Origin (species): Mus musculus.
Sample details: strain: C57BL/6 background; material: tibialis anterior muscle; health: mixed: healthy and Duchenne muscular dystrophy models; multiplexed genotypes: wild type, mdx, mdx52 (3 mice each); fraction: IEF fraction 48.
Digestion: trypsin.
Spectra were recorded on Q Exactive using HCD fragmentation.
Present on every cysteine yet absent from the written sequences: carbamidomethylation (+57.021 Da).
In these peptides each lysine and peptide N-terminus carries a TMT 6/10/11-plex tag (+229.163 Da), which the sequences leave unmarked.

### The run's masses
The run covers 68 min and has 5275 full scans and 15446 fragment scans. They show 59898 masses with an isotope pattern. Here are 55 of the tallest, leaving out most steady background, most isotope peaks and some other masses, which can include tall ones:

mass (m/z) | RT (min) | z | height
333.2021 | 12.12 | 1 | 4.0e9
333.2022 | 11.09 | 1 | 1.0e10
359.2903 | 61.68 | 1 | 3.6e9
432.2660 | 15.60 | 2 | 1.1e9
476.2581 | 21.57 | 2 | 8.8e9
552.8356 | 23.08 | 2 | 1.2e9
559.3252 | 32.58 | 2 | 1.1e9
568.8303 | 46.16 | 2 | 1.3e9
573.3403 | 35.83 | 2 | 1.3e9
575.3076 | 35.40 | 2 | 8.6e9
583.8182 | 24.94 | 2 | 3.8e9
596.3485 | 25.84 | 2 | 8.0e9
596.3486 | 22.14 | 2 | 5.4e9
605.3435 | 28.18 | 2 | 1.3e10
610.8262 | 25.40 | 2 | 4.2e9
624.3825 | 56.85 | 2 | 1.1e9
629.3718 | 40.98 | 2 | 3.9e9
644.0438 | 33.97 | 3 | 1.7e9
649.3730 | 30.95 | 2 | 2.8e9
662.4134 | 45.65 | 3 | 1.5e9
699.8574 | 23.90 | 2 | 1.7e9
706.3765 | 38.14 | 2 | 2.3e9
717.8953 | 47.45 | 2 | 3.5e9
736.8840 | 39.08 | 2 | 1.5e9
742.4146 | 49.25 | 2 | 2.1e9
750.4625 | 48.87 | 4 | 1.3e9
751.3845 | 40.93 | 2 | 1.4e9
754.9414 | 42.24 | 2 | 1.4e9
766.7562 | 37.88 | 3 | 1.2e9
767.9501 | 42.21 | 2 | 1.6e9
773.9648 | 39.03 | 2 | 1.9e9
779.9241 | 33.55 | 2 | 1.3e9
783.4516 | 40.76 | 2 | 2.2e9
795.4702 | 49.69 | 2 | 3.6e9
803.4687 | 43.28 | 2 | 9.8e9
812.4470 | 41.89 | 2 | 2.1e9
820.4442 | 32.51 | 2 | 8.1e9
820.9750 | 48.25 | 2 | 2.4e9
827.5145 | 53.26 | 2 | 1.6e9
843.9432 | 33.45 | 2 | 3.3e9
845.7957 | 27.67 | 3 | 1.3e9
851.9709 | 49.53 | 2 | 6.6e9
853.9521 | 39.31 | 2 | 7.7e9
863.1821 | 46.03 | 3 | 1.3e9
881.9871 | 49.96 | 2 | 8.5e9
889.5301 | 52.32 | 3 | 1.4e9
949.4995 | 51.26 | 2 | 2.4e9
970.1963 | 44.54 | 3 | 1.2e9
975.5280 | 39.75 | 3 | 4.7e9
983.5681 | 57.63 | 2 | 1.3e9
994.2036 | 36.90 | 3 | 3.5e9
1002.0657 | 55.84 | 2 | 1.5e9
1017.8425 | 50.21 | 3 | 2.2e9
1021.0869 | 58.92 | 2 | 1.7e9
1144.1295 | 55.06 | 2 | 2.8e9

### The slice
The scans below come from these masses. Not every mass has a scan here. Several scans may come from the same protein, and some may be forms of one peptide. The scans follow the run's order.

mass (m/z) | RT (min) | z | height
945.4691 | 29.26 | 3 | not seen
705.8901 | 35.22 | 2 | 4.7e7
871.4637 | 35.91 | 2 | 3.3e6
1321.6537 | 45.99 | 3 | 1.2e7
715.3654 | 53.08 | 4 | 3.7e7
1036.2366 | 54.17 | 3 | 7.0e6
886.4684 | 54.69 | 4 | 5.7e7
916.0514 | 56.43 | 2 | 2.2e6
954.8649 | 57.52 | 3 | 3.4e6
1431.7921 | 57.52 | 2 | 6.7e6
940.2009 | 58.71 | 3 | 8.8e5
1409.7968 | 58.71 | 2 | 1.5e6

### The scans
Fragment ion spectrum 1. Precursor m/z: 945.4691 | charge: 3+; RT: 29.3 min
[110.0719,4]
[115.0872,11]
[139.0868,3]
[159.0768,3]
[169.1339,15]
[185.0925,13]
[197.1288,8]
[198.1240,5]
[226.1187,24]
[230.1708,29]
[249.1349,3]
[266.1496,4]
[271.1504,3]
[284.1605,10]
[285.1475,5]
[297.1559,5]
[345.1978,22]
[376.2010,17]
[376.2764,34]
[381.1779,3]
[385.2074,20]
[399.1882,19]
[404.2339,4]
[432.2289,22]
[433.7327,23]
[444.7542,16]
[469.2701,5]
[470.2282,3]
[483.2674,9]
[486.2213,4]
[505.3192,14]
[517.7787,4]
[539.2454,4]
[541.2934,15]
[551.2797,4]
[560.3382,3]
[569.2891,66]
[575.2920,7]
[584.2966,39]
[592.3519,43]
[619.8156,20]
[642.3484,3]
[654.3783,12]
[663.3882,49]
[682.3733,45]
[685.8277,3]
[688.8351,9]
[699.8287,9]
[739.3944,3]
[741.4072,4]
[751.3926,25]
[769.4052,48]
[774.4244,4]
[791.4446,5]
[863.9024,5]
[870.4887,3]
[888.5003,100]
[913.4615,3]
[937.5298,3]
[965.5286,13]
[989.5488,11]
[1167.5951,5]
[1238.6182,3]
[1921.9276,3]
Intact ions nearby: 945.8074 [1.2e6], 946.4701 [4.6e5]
Matched peaks:
- 110.07: H immonium
- 159.08: internal TG
- 169.13: internal PV-CO
- 185.09: internal SP
- 197.13: internal PV
- 198.12: internal PQ-CO
- 226.12: internal PQ
- 230.17: whole tag
- 266.15: internal SPV-H2O
- 284.16: internal SPV
- 285.15: b3(2+)
- 297.16: internal PQA
- 345.20: b1
- 376.20: b5-H2O(2+)
- 376.28: y1
- 385.21: b5(2+)
- 399.19: internal PVSD
- 404.23: a2
- 432.23: b2
- 433.73: b6(2+)
- 444.75: y6(2+)
- 470.23: internal PVSDA
- 483.27: b7(2+)
- 505.32: y2
- 517.78: b8-H2O(2+)
- 541.29: a3
- 551.28: b3-H2O
- 569.29: b3
- 575.29: b9-H2O(2+)
- 584.30: b9(2+)
- 592.35: y3
- 619.82: b10(2+)
- 654.38: a4
- 663.39: y4
- 682.37: b4
- 699.83: b11(2+)
- 741.41: a5
- 751.39: b5-H2O
- 769.41: b5
- 774.42: y5-NH3
- 791.44: y5
- 863.90: b15-H2O(2+)
- 870.49: y6-H2O
- 888.50: y6
- 937.53: a7
- 965.53: b7
- 989.55: y7
- 1167.60: b9
- 1238.62: b10
Candidates:
* DSHISPVSDACSTGTTTPQASEK, probability 99%
Source protein: Nascent polypeptide-associated complex subunit alpha, muscle-specific form (Naca, P70670)

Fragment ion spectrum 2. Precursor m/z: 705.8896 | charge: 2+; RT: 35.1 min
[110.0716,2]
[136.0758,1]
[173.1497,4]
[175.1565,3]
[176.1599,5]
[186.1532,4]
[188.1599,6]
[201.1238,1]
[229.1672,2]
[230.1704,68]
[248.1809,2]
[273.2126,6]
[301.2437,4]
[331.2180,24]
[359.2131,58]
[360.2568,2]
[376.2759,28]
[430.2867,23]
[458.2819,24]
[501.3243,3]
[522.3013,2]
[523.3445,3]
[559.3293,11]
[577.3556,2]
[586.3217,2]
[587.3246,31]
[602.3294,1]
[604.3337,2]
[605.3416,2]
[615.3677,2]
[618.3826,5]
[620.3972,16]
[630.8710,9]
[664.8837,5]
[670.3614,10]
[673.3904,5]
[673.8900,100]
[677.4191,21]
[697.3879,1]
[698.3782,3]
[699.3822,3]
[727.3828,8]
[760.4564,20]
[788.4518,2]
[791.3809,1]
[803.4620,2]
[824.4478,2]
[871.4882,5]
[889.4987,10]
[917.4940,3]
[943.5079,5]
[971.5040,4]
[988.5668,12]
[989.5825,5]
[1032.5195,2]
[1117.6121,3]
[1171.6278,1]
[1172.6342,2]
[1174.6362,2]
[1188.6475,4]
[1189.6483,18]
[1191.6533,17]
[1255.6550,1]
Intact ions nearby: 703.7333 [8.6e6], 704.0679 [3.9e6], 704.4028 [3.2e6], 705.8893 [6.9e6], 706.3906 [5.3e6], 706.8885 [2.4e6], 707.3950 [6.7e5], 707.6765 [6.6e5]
Matched peaks:
- 230.17: whole tag
- 331.22: a1
- 359.21: b1
- 376.28: y1
- 430.29: a2
- 458.28: b2
- 523.34: y2
- 559.33: a3
- 587.32: b3
- 620.40: y3
- 670.36: b4-CH4SO
- 673.89: prec-CH4SO(2+)
- 677.42: y4
- 727.38: b5-CH4SO
- 760.46: y5-CH4SO
- 791.38: b5
- 824.45: y5
- 889.50: y6-CH4SO
- 971.50: b7-CH4SO
- 988.57: y7-CH4SO
Candidates:
* EVEM(ox)GPFK, probability 99%
Source protein: Cullin-associated NEDD8-dissociated protein 2 (Cand2, Q6ZQ73) (or a close relative)

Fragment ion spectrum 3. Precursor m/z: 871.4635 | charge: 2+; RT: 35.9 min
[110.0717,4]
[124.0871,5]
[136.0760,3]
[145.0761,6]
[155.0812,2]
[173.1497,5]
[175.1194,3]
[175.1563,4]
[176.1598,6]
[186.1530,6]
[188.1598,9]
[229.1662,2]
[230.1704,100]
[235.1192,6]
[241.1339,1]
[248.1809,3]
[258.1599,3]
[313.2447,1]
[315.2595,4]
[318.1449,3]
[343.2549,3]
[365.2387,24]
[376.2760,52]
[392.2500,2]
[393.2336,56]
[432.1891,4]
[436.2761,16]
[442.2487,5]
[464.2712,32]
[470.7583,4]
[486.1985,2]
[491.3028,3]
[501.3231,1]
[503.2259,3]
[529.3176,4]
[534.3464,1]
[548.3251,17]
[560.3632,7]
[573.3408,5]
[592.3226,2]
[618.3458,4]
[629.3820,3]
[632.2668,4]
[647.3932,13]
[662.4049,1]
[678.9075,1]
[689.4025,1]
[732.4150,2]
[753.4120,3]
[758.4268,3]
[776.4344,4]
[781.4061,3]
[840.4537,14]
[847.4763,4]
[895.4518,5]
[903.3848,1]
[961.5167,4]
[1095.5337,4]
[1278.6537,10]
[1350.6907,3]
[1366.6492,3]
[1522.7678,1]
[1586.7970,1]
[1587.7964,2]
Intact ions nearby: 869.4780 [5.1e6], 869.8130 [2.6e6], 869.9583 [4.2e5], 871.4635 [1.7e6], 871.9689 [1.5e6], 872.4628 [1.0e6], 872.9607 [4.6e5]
Matched peaks:
- 136.08: Y immonium
- 155.08: internal PG
- 230.17: whole tag
- 318.14: internal PGY
- 365.24: a1
- 376.28: y1
- 393.23: b1
- 432.19: internal PGYN
- 436.28: a2
- 464.27: b2
- 491.30: y2
- 503.23: internal PGYNA
- 548.33: y3
- 618.35: b4
- 629.38: y4-H2O
- 632.27: internal PGYNAE
- 647.39: y4
- 753.41: a5
- 758.43: y5-H2O
- 776.43: y5
- 781.41: b5
- 847.48: y6
- 895.45: b6
- 961.52: y7
- 1095.53: b8
- 1278.65: y10
- 1366.65: b11
Candidates:
* YAPGYNAEVGDK, probability 99%
Source protein: NADH dehydrogenase [ubiquinone] 1 alpha subcomplex subunit 10, mitochondrial (Ndufa10, Q99LC3)

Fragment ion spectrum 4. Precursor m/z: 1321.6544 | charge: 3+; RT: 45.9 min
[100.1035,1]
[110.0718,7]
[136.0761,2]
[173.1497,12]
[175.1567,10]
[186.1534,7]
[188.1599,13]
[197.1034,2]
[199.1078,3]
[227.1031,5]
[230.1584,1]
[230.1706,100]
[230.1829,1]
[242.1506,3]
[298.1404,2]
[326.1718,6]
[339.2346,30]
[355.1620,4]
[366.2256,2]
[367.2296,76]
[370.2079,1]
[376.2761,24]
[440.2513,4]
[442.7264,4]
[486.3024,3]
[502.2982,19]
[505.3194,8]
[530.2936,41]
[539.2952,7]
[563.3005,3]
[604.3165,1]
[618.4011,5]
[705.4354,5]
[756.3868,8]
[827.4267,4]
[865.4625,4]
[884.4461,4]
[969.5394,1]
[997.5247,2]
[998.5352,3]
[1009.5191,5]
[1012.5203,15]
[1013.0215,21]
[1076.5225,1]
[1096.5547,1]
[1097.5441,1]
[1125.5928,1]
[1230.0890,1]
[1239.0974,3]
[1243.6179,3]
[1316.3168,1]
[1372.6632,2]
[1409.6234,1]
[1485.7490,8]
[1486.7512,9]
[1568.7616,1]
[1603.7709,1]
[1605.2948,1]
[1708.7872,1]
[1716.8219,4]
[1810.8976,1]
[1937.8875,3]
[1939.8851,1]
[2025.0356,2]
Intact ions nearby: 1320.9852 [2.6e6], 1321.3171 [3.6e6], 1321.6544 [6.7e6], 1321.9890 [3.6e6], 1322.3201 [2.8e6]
Matched peaks:
- 110.07: H immonium
- 136.08: Y immonium
- 199.11: internal PE-CO
- 227.10: internal PE
- 230.17: whole tag
- 242.15: internal IQ
- 298.14: internal PEA
- 326.17: internal PLD
- 339.23: a1
- 355.16: internal PEAG
- 367.23: b1
- 370.21: internal AGIQ
- 376.28: y1
- 442.73: b6(2+)
- 502.30: a2
- 505.32: y2
- 530.29: b2
- 563.30: b8(2+)
- 618.40: y3
- 705.44: y4
- 756.39: b4
- 827.43: b5
- 865.46: y5
- 884.45: b6
- 969.54: a7
- 997.52: b7
- 998.54: b7+i
- 1009.52: y7
- 1012.52: y16(2+)
- 1013.02: y16(2+)+i
- 1096.55: y8
- 1125.59: b8
- 1230.09: b21-NH3(2+)
- 1243.62: y9
- 1372.66: y10
- 1485.75: y11
- 1486.75: y11+i
- 1810.90: y14
Candidates:
* HYPEAGIQYSSTTTGDGRPLDIEFSGSCSLEK as its M+2 isotope, probability 98%
Source protein: NADH dehydrogenase [ubiquinone] 1 alpha subcomplex subunit 10, mitochondrial (Ndufa10, Q99LC3)

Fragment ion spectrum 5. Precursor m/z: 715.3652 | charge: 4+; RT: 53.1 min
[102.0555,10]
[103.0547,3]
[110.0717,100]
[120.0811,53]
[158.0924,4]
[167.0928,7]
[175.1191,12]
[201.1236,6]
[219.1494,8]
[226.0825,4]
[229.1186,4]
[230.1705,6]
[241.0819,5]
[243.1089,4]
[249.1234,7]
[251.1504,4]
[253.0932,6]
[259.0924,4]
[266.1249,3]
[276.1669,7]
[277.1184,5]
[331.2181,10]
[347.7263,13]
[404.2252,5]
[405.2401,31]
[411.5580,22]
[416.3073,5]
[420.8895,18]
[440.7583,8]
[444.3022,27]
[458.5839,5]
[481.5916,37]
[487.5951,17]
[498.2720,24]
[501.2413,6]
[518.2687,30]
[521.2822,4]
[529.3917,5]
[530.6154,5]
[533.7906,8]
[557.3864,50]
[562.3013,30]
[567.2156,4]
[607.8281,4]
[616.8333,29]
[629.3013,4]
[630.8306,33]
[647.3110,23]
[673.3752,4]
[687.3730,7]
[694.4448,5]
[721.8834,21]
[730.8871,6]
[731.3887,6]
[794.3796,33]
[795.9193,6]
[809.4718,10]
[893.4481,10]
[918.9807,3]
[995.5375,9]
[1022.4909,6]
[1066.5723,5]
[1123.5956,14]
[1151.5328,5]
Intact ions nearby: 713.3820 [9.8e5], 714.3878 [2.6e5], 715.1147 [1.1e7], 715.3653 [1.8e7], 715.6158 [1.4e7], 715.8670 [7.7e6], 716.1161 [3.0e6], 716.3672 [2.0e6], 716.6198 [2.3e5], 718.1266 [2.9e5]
Matched peaks:
- 102.06: E immonium
- 110.07: H immonium
- 120.08: F immonium
- 158.09: y1-NH3
- 175.12: y1
- 201.12: internal LS
- 229.12: internal VE
- 230.17: whole tag
- 241.08: internal EE-H2O
- 243.11: internal NQ
- 249.12: internal FE-CO
- 251.15: internal LH
- 253.09: internal HD
- 259.09: internal EE
- 266.12: internal AGH
- 276.17: y2
- 277.12: internal FE
- 331.22: b1
- 347.73: b4(2+)
- 404.23: y3
- 405.24: b5(2+)
- 416.31: a2
- 420.89: b10(3+)
- 440.76: b6(2+)
- 444.30: b2
- 458.58: b11(3+)
- 487.60: b12(3+)
- 498.27: b7(2+)
- 501.24: y4-NH3
- 518.27: y4
- 529.39: a3
- 533.79: b8(2+)
- 557.39: b3
- 562.30: b9(2+)
- 629.30: y5-H2O
- 630.83: b10(2+)
- 647.31: y5
- 687.37: b11(2+)
- 694.44: b4
- 721.88: b12-H2O(2+)
- 730.89: b12(2+)
- 731.39: b12(2+)+i
- 794.38: y6
- 809.47: b5
- 893.45: y7
- 995.54: b7
- 1022.49: y8
- 1066.57: b8
- 1123.60: b9
- 1151.53: y9
Candidates:
* TLLHDADAGHLSFVEEVFENQTR as its M+1 isotope, probability 99%
Source protein: Dysferlin (Dysf, Q9ESD7)

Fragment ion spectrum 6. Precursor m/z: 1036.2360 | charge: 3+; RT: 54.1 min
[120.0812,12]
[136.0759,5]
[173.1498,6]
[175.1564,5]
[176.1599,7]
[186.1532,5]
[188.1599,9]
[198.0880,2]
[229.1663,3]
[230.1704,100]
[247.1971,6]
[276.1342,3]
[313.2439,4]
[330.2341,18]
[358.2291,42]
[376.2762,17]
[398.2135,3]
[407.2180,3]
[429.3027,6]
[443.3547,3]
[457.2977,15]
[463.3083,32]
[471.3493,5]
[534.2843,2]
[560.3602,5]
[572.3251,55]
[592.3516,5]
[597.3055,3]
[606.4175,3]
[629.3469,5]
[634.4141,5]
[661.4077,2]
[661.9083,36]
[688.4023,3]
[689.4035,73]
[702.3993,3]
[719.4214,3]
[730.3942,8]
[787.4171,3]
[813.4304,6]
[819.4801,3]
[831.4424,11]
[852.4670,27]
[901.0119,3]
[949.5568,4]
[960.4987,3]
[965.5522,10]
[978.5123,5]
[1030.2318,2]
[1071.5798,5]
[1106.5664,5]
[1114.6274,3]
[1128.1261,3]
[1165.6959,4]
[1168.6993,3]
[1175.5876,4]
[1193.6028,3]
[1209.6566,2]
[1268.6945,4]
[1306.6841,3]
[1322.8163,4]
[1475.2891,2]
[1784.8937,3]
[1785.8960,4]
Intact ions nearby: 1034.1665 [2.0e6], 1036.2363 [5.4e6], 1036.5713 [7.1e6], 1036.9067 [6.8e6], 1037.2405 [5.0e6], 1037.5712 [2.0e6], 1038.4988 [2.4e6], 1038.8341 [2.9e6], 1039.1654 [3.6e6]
Matched peaks:
- 120.08: F immonium
- 136.08: Y immonium
- 230.17: whole tag
- 276.13: internal FQ
- 330.23: a1
- 358.23: b1
- 376.28: y1
- 429.30: a2
- 443.35: internal KL-CO
- 457.30: b2
- 463.31: y2
- 471.35: internal KL
- 572.33: b3
- 592.35: y3
- 629.35: b4
- 634.41: internal KLY
- 661.91: y7(2+)
- 689.40: y4
- 702.40: a5
- 719.42: y8(2+)
- 730.39: b5
- 813.43: b6-H2O
- 819.48: y10(2+)
- 831.44: b6
- 852.47: y5
- 901.01: y11(2+)
- 960.50: b7-H2O
- 965.55: y6
- 978.51: b7
- 1030.23: prec-H2O(3+)
- 1071.58: b15(2+)
- 1106.57: b8
- 1128.13: b16(2+)
- 1175.59: b9-H2O
- 1193.60: b9
- 1209.66: b17(2+)
- 1306.68: b10
- 1322.82: y7
- 1784.89: b14
- 1785.90: b14+i
Candidates:
* QVDGTTFQSIYSLDKLYPESK, probability 99%
Source protein: Large ribosomal subunit protein mL62 (Mrpl58, Q8R035)

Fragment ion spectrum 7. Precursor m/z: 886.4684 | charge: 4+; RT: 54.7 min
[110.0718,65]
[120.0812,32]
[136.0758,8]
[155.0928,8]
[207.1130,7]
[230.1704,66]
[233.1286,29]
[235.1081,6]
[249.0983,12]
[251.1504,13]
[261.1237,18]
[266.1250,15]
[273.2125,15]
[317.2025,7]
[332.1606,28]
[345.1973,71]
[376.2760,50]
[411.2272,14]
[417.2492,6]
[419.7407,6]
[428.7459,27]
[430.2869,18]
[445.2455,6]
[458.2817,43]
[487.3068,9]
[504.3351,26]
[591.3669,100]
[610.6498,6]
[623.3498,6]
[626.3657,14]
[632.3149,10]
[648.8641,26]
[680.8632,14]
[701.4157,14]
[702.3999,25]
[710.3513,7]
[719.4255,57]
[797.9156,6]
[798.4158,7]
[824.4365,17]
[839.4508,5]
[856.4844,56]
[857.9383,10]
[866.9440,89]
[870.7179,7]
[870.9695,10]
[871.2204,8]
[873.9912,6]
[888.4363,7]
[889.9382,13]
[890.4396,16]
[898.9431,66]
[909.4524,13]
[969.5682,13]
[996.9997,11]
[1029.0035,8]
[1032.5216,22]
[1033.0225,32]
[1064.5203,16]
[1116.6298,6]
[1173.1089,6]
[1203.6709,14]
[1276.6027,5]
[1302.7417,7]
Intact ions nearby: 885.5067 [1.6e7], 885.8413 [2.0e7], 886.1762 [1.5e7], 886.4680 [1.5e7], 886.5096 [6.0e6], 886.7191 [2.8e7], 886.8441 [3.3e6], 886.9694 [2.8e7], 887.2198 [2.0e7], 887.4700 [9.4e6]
Matched peaks:
- 110.07: H immonium
- 120.08: F immonium
- 136.08: Y immonium
- 207.11: internal SF-CO
- 230.17: whole tag
- 233.13: internal PY-CO
- 235.11: internal SF
- 251.15: internal LH
- 261.12: internal PY
- 266.13: internal HQ
- 317.20: a1
- 332.16: internal PYA
- 345.20: b1
- 376.28: y1
- 419.74: y5-H2O(2+)
- 428.75: y5(2+)
- 430.29: a2
- 445.25: internal PYAI
- 458.28: b2
- 487.31: y2-NH3
- 504.34: y2
- 591.37: y3
- 623.35: b7(2+)
- 626.37: b4
- 680.86: b8(2+)
- 701.42: y4-H2O
- 702.40: y4-NH3
- 719.43: y4
- 797.92: b10(2+)
- 798.42: b10(2+)+i
- 824.44: b6-CH4SO
- 839.45: y5-NH3
- 856.48: y5
- 873.99: y13(2+)
- 888.44: b6
- 889.94: b12-H2O(2+)
- 890.44: b12-H2O(2+)+i
- 898.94: b12(2+)
- 969.57: y6
- 1029.00: b14(2+)
- 1064.52: b15(2+)
- 1116.63: y7
- 1203.67: y8
- 1302.74: y9
Candidates:
* DLPAM(ox)DKDSFSDPYAIVSFLHQSQK, probability 99%
Source protein: Dysferlin (Dysf, Q9ESD7)

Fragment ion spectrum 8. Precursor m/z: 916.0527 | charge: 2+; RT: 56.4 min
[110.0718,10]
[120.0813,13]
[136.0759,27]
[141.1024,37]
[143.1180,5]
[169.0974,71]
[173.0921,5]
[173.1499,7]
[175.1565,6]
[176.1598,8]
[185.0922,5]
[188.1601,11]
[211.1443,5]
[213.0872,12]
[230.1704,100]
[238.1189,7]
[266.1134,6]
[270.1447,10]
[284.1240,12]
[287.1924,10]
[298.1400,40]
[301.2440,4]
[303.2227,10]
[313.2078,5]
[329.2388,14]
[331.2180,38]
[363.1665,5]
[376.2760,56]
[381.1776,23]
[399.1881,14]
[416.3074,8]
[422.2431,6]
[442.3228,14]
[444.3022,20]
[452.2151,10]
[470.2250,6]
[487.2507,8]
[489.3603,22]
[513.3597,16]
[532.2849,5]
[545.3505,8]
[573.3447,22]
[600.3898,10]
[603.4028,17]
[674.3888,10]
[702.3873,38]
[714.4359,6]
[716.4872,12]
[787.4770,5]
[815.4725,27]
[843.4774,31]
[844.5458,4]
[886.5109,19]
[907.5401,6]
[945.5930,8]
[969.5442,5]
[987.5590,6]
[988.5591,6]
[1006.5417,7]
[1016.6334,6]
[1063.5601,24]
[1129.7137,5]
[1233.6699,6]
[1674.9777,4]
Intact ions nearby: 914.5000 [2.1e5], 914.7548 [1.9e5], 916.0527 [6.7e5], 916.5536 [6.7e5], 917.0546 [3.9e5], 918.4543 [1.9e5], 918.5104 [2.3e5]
Matched peaks:
- 230.17: whole tag
- 303.22: a1
- 331.22: b1
- 376.28: y1
- 416.31: a2
- 444.30: b2
- 489.36: y2
- 545.35: a3
- 573.34: b3
- 603.40: y3
- 674.39: a4
- 702.39: b4
- 716.49: y4
- 787.48: a5
- 815.47: b5
- 844.55: y5
- 886.51: b6
- 907.54: prec-NH3(2+)
- 945.59: y6
- 969.54: b7-H2O
- 987.56: b7
- 988.56: b7+i
- 1016.63: y7
- 1129.71: y8
Candidates:
* TIEELATQLNLK, probability 99%
Source protein: Homeobox protein cut-like 1 (Cux1, P53564)

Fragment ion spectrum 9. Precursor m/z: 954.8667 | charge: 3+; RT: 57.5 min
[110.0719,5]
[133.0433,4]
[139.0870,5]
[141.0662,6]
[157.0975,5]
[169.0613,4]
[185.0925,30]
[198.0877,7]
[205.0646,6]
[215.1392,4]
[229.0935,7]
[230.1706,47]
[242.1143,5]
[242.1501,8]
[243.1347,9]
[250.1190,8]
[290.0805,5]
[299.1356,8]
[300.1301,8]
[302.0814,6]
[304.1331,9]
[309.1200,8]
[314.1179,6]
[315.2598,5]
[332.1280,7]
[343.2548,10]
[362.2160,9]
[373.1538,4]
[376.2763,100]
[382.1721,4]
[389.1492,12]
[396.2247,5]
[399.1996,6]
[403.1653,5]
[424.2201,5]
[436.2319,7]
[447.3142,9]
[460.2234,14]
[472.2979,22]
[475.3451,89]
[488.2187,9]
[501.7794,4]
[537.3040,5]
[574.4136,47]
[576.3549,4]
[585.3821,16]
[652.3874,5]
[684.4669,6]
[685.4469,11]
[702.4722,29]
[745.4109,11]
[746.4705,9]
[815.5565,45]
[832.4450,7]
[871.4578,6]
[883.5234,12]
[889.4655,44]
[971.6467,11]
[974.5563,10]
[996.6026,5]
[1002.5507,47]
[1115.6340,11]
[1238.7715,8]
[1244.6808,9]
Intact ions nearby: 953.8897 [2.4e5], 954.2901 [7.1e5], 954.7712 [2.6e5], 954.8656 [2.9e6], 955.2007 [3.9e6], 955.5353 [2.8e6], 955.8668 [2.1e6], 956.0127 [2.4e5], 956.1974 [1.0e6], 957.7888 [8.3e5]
Matched peaks:
- 133.04: C(cam) immonium
- 157.10: internal GV
- 185.09: internal PS
- 205.06: internal M(ox)G
- 215.14: internal EL-CO
- 230.17: whole tag
- 242.15: internal LQ
- 243.13: internal EL
- 304.13: internal M(ox)GV
- 314.12: internal PSM(ox)-H2O
- 315.26: a1
- 332.13: internal PSM(ox)
- 343.25: b1
- 376.28: y1
- 389.15: internal PSM(ox)G
- 403.17: internal ELC
- 472.30: b2
- 475.35: y2
- 488.22: internal PSM(ox)GV
- 574.41: y3
- 585.38: b3
- 685.45: y4-NH3
- 702.47: y4
- 745.41: b4
- 815.56: y5
- 832.45: b5
- 871.46: b6-H2O
- 889.47: b6
- 971.65: y7
- 974.56: a7
- 1002.55: b7
- 1115.63: b8
- 1238.77: y10-CH4SO
- 1244.68: b9
Candidates:
* IELCSGLLEGGTTPSM(ox)GVLQVVK, probability 99%
Source protein: Copper homeostasis protein cutC homolog (Cutc, Q9D8X1)

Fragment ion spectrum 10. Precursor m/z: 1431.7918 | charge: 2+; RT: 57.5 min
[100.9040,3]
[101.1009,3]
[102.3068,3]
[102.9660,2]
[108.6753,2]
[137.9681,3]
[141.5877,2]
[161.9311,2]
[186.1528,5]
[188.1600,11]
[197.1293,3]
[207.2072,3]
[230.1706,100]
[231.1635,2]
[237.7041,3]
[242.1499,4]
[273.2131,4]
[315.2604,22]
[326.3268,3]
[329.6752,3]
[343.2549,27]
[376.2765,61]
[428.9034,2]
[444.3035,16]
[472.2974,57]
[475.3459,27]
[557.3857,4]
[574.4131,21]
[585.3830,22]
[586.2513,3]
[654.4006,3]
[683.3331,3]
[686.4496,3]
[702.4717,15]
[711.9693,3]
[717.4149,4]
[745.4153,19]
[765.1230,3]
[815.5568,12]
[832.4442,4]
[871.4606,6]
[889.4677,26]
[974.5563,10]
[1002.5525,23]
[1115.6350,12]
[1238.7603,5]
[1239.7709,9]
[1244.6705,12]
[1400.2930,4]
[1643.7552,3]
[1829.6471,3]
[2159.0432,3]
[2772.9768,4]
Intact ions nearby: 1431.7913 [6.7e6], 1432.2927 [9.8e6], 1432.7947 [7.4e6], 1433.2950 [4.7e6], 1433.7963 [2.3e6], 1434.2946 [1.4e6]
Same neutral mass as scan 9, in a different charge state and at about the same time. Shared peaks include scan 9's b7, b8, b9, y1, y2, y3, y4 and y5.
Matched peaks:
- 230.17: whole tag
- 242.15: internal LQ
- 315.26: a1
- 343.25: b1
- 376.28: y1
- 444.30: a2
- 472.30: b2
- 475.35: y2
- 557.39: a3
- 574.41: y3
- 585.38: b3
- 702.47: y4
- 717.41: a4
- 745.42: b4
- 815.56: y5
- 832.44: b5
- 871.46: b6-H2O
- 889.47: b6
- 974.56: a7
- 1002.55: b7
- 1115.64: b8
- 1244.67: b9
Candidates:
* IELCSGLLEGGTTPSM(ox)GVLQVVK, probability 99%
Source protein: Copper homeostasis protein cutC homolog (Cutc, Q9D8X1)

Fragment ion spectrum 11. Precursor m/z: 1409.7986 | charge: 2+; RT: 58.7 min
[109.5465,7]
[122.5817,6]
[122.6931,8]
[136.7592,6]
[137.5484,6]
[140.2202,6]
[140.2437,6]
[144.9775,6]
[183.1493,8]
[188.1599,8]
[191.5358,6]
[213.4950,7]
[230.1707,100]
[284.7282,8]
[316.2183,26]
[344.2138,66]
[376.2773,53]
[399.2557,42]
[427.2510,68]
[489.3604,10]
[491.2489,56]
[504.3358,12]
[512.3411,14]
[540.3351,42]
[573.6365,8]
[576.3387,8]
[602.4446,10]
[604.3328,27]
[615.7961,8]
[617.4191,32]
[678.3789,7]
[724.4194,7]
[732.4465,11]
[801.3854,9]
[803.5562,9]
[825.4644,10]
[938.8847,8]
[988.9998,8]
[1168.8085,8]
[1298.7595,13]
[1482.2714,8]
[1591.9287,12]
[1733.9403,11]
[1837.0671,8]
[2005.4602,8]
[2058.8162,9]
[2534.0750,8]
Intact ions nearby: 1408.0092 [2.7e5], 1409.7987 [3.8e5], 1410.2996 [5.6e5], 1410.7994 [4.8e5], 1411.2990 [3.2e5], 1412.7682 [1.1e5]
Matched peaks:
- 230.17: whole tag
- 316.22: a1
- 344.21: b1
- 376.28: y1
- 427.25: b2-CH4SO
- 491.25: b2
- 504.34: y2
- 540.34: b3-CH4SO
- 576.34: a3
- 604.33: b3
- 617.42: y3
- 724.42: b5-CH4SO
- 732.45: y4
- 825.46: b6-CH4SO
- 1298.76: y9
- 1591.93: y12
Candidates:
* NM(ox)LPSTPLQPPVPNLLEDIQK, probability 90%
Source protein: Protein transport protein Sec24A (Sec24a, Q3U2P1)

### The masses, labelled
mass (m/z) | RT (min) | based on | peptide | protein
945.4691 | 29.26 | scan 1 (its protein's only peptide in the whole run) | DSHISPVSDACSTGTTTPQASEK | Naca (rests on one peptide)
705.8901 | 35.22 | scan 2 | EVEM(ox)GPFK | Cand2 (or a close relative)
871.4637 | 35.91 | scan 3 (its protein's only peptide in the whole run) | YAPGYNAEVGDK | Ndufa10 (rests on one peptide)
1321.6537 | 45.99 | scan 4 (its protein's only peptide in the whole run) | HYPEAGIQYSSTTTGDGRPLDIEFSGSCSLEK as its M+2 isotope | Ndufa10 (rests on one peptide)
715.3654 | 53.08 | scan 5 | TLLHDADAGHLSFVEEVFENQTR as its M+1 isotope | Dysf
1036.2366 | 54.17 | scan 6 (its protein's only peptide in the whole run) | QVDGTTFQSIYSLDKLYPESK | Mrpl58 (rests on one peptide)
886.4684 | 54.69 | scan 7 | DLPAM(ox)DKDSFSDPYAIVSFLHQSQK | Dysf
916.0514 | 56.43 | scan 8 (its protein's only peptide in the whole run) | TIEELATQLNLK | Cux1 (rests on one peptide)
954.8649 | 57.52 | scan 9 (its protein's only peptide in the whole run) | IELCSGLLEGGTTPSM(ox)GVLQVVK | Cutc (rests on one peptide)
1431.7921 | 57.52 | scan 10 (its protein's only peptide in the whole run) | IELCSGLLEGGTTPSM(ox)GVLQVVK | Cutc (rests on one peptide)
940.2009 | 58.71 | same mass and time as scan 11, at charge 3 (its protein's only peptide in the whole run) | NM(ox)LPSTPLQPPVPNLLEDIQK | Sec24a (rests on one peptide)
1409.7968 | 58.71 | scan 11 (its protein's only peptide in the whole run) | NM(ox)LPSTPLQPPVPNLLEDIQK | Sec24a (rests on one peptide)

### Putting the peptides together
- Scans 3 and 4: 2 peptides of NADH dehydrogenase [ubiquinone] 1 alpha subcomplex subunit 10, mitochondrial (Ndufa10, Q99LC3). These scans cover residues 85-116 and 339-350 of its 355 residues.
- Scans 5 and 7: 2 peptides of Dysferlin (Dysf, Q9ESD7). These scans cover residues 947-969 and 1173-1197 of its 2090 residues.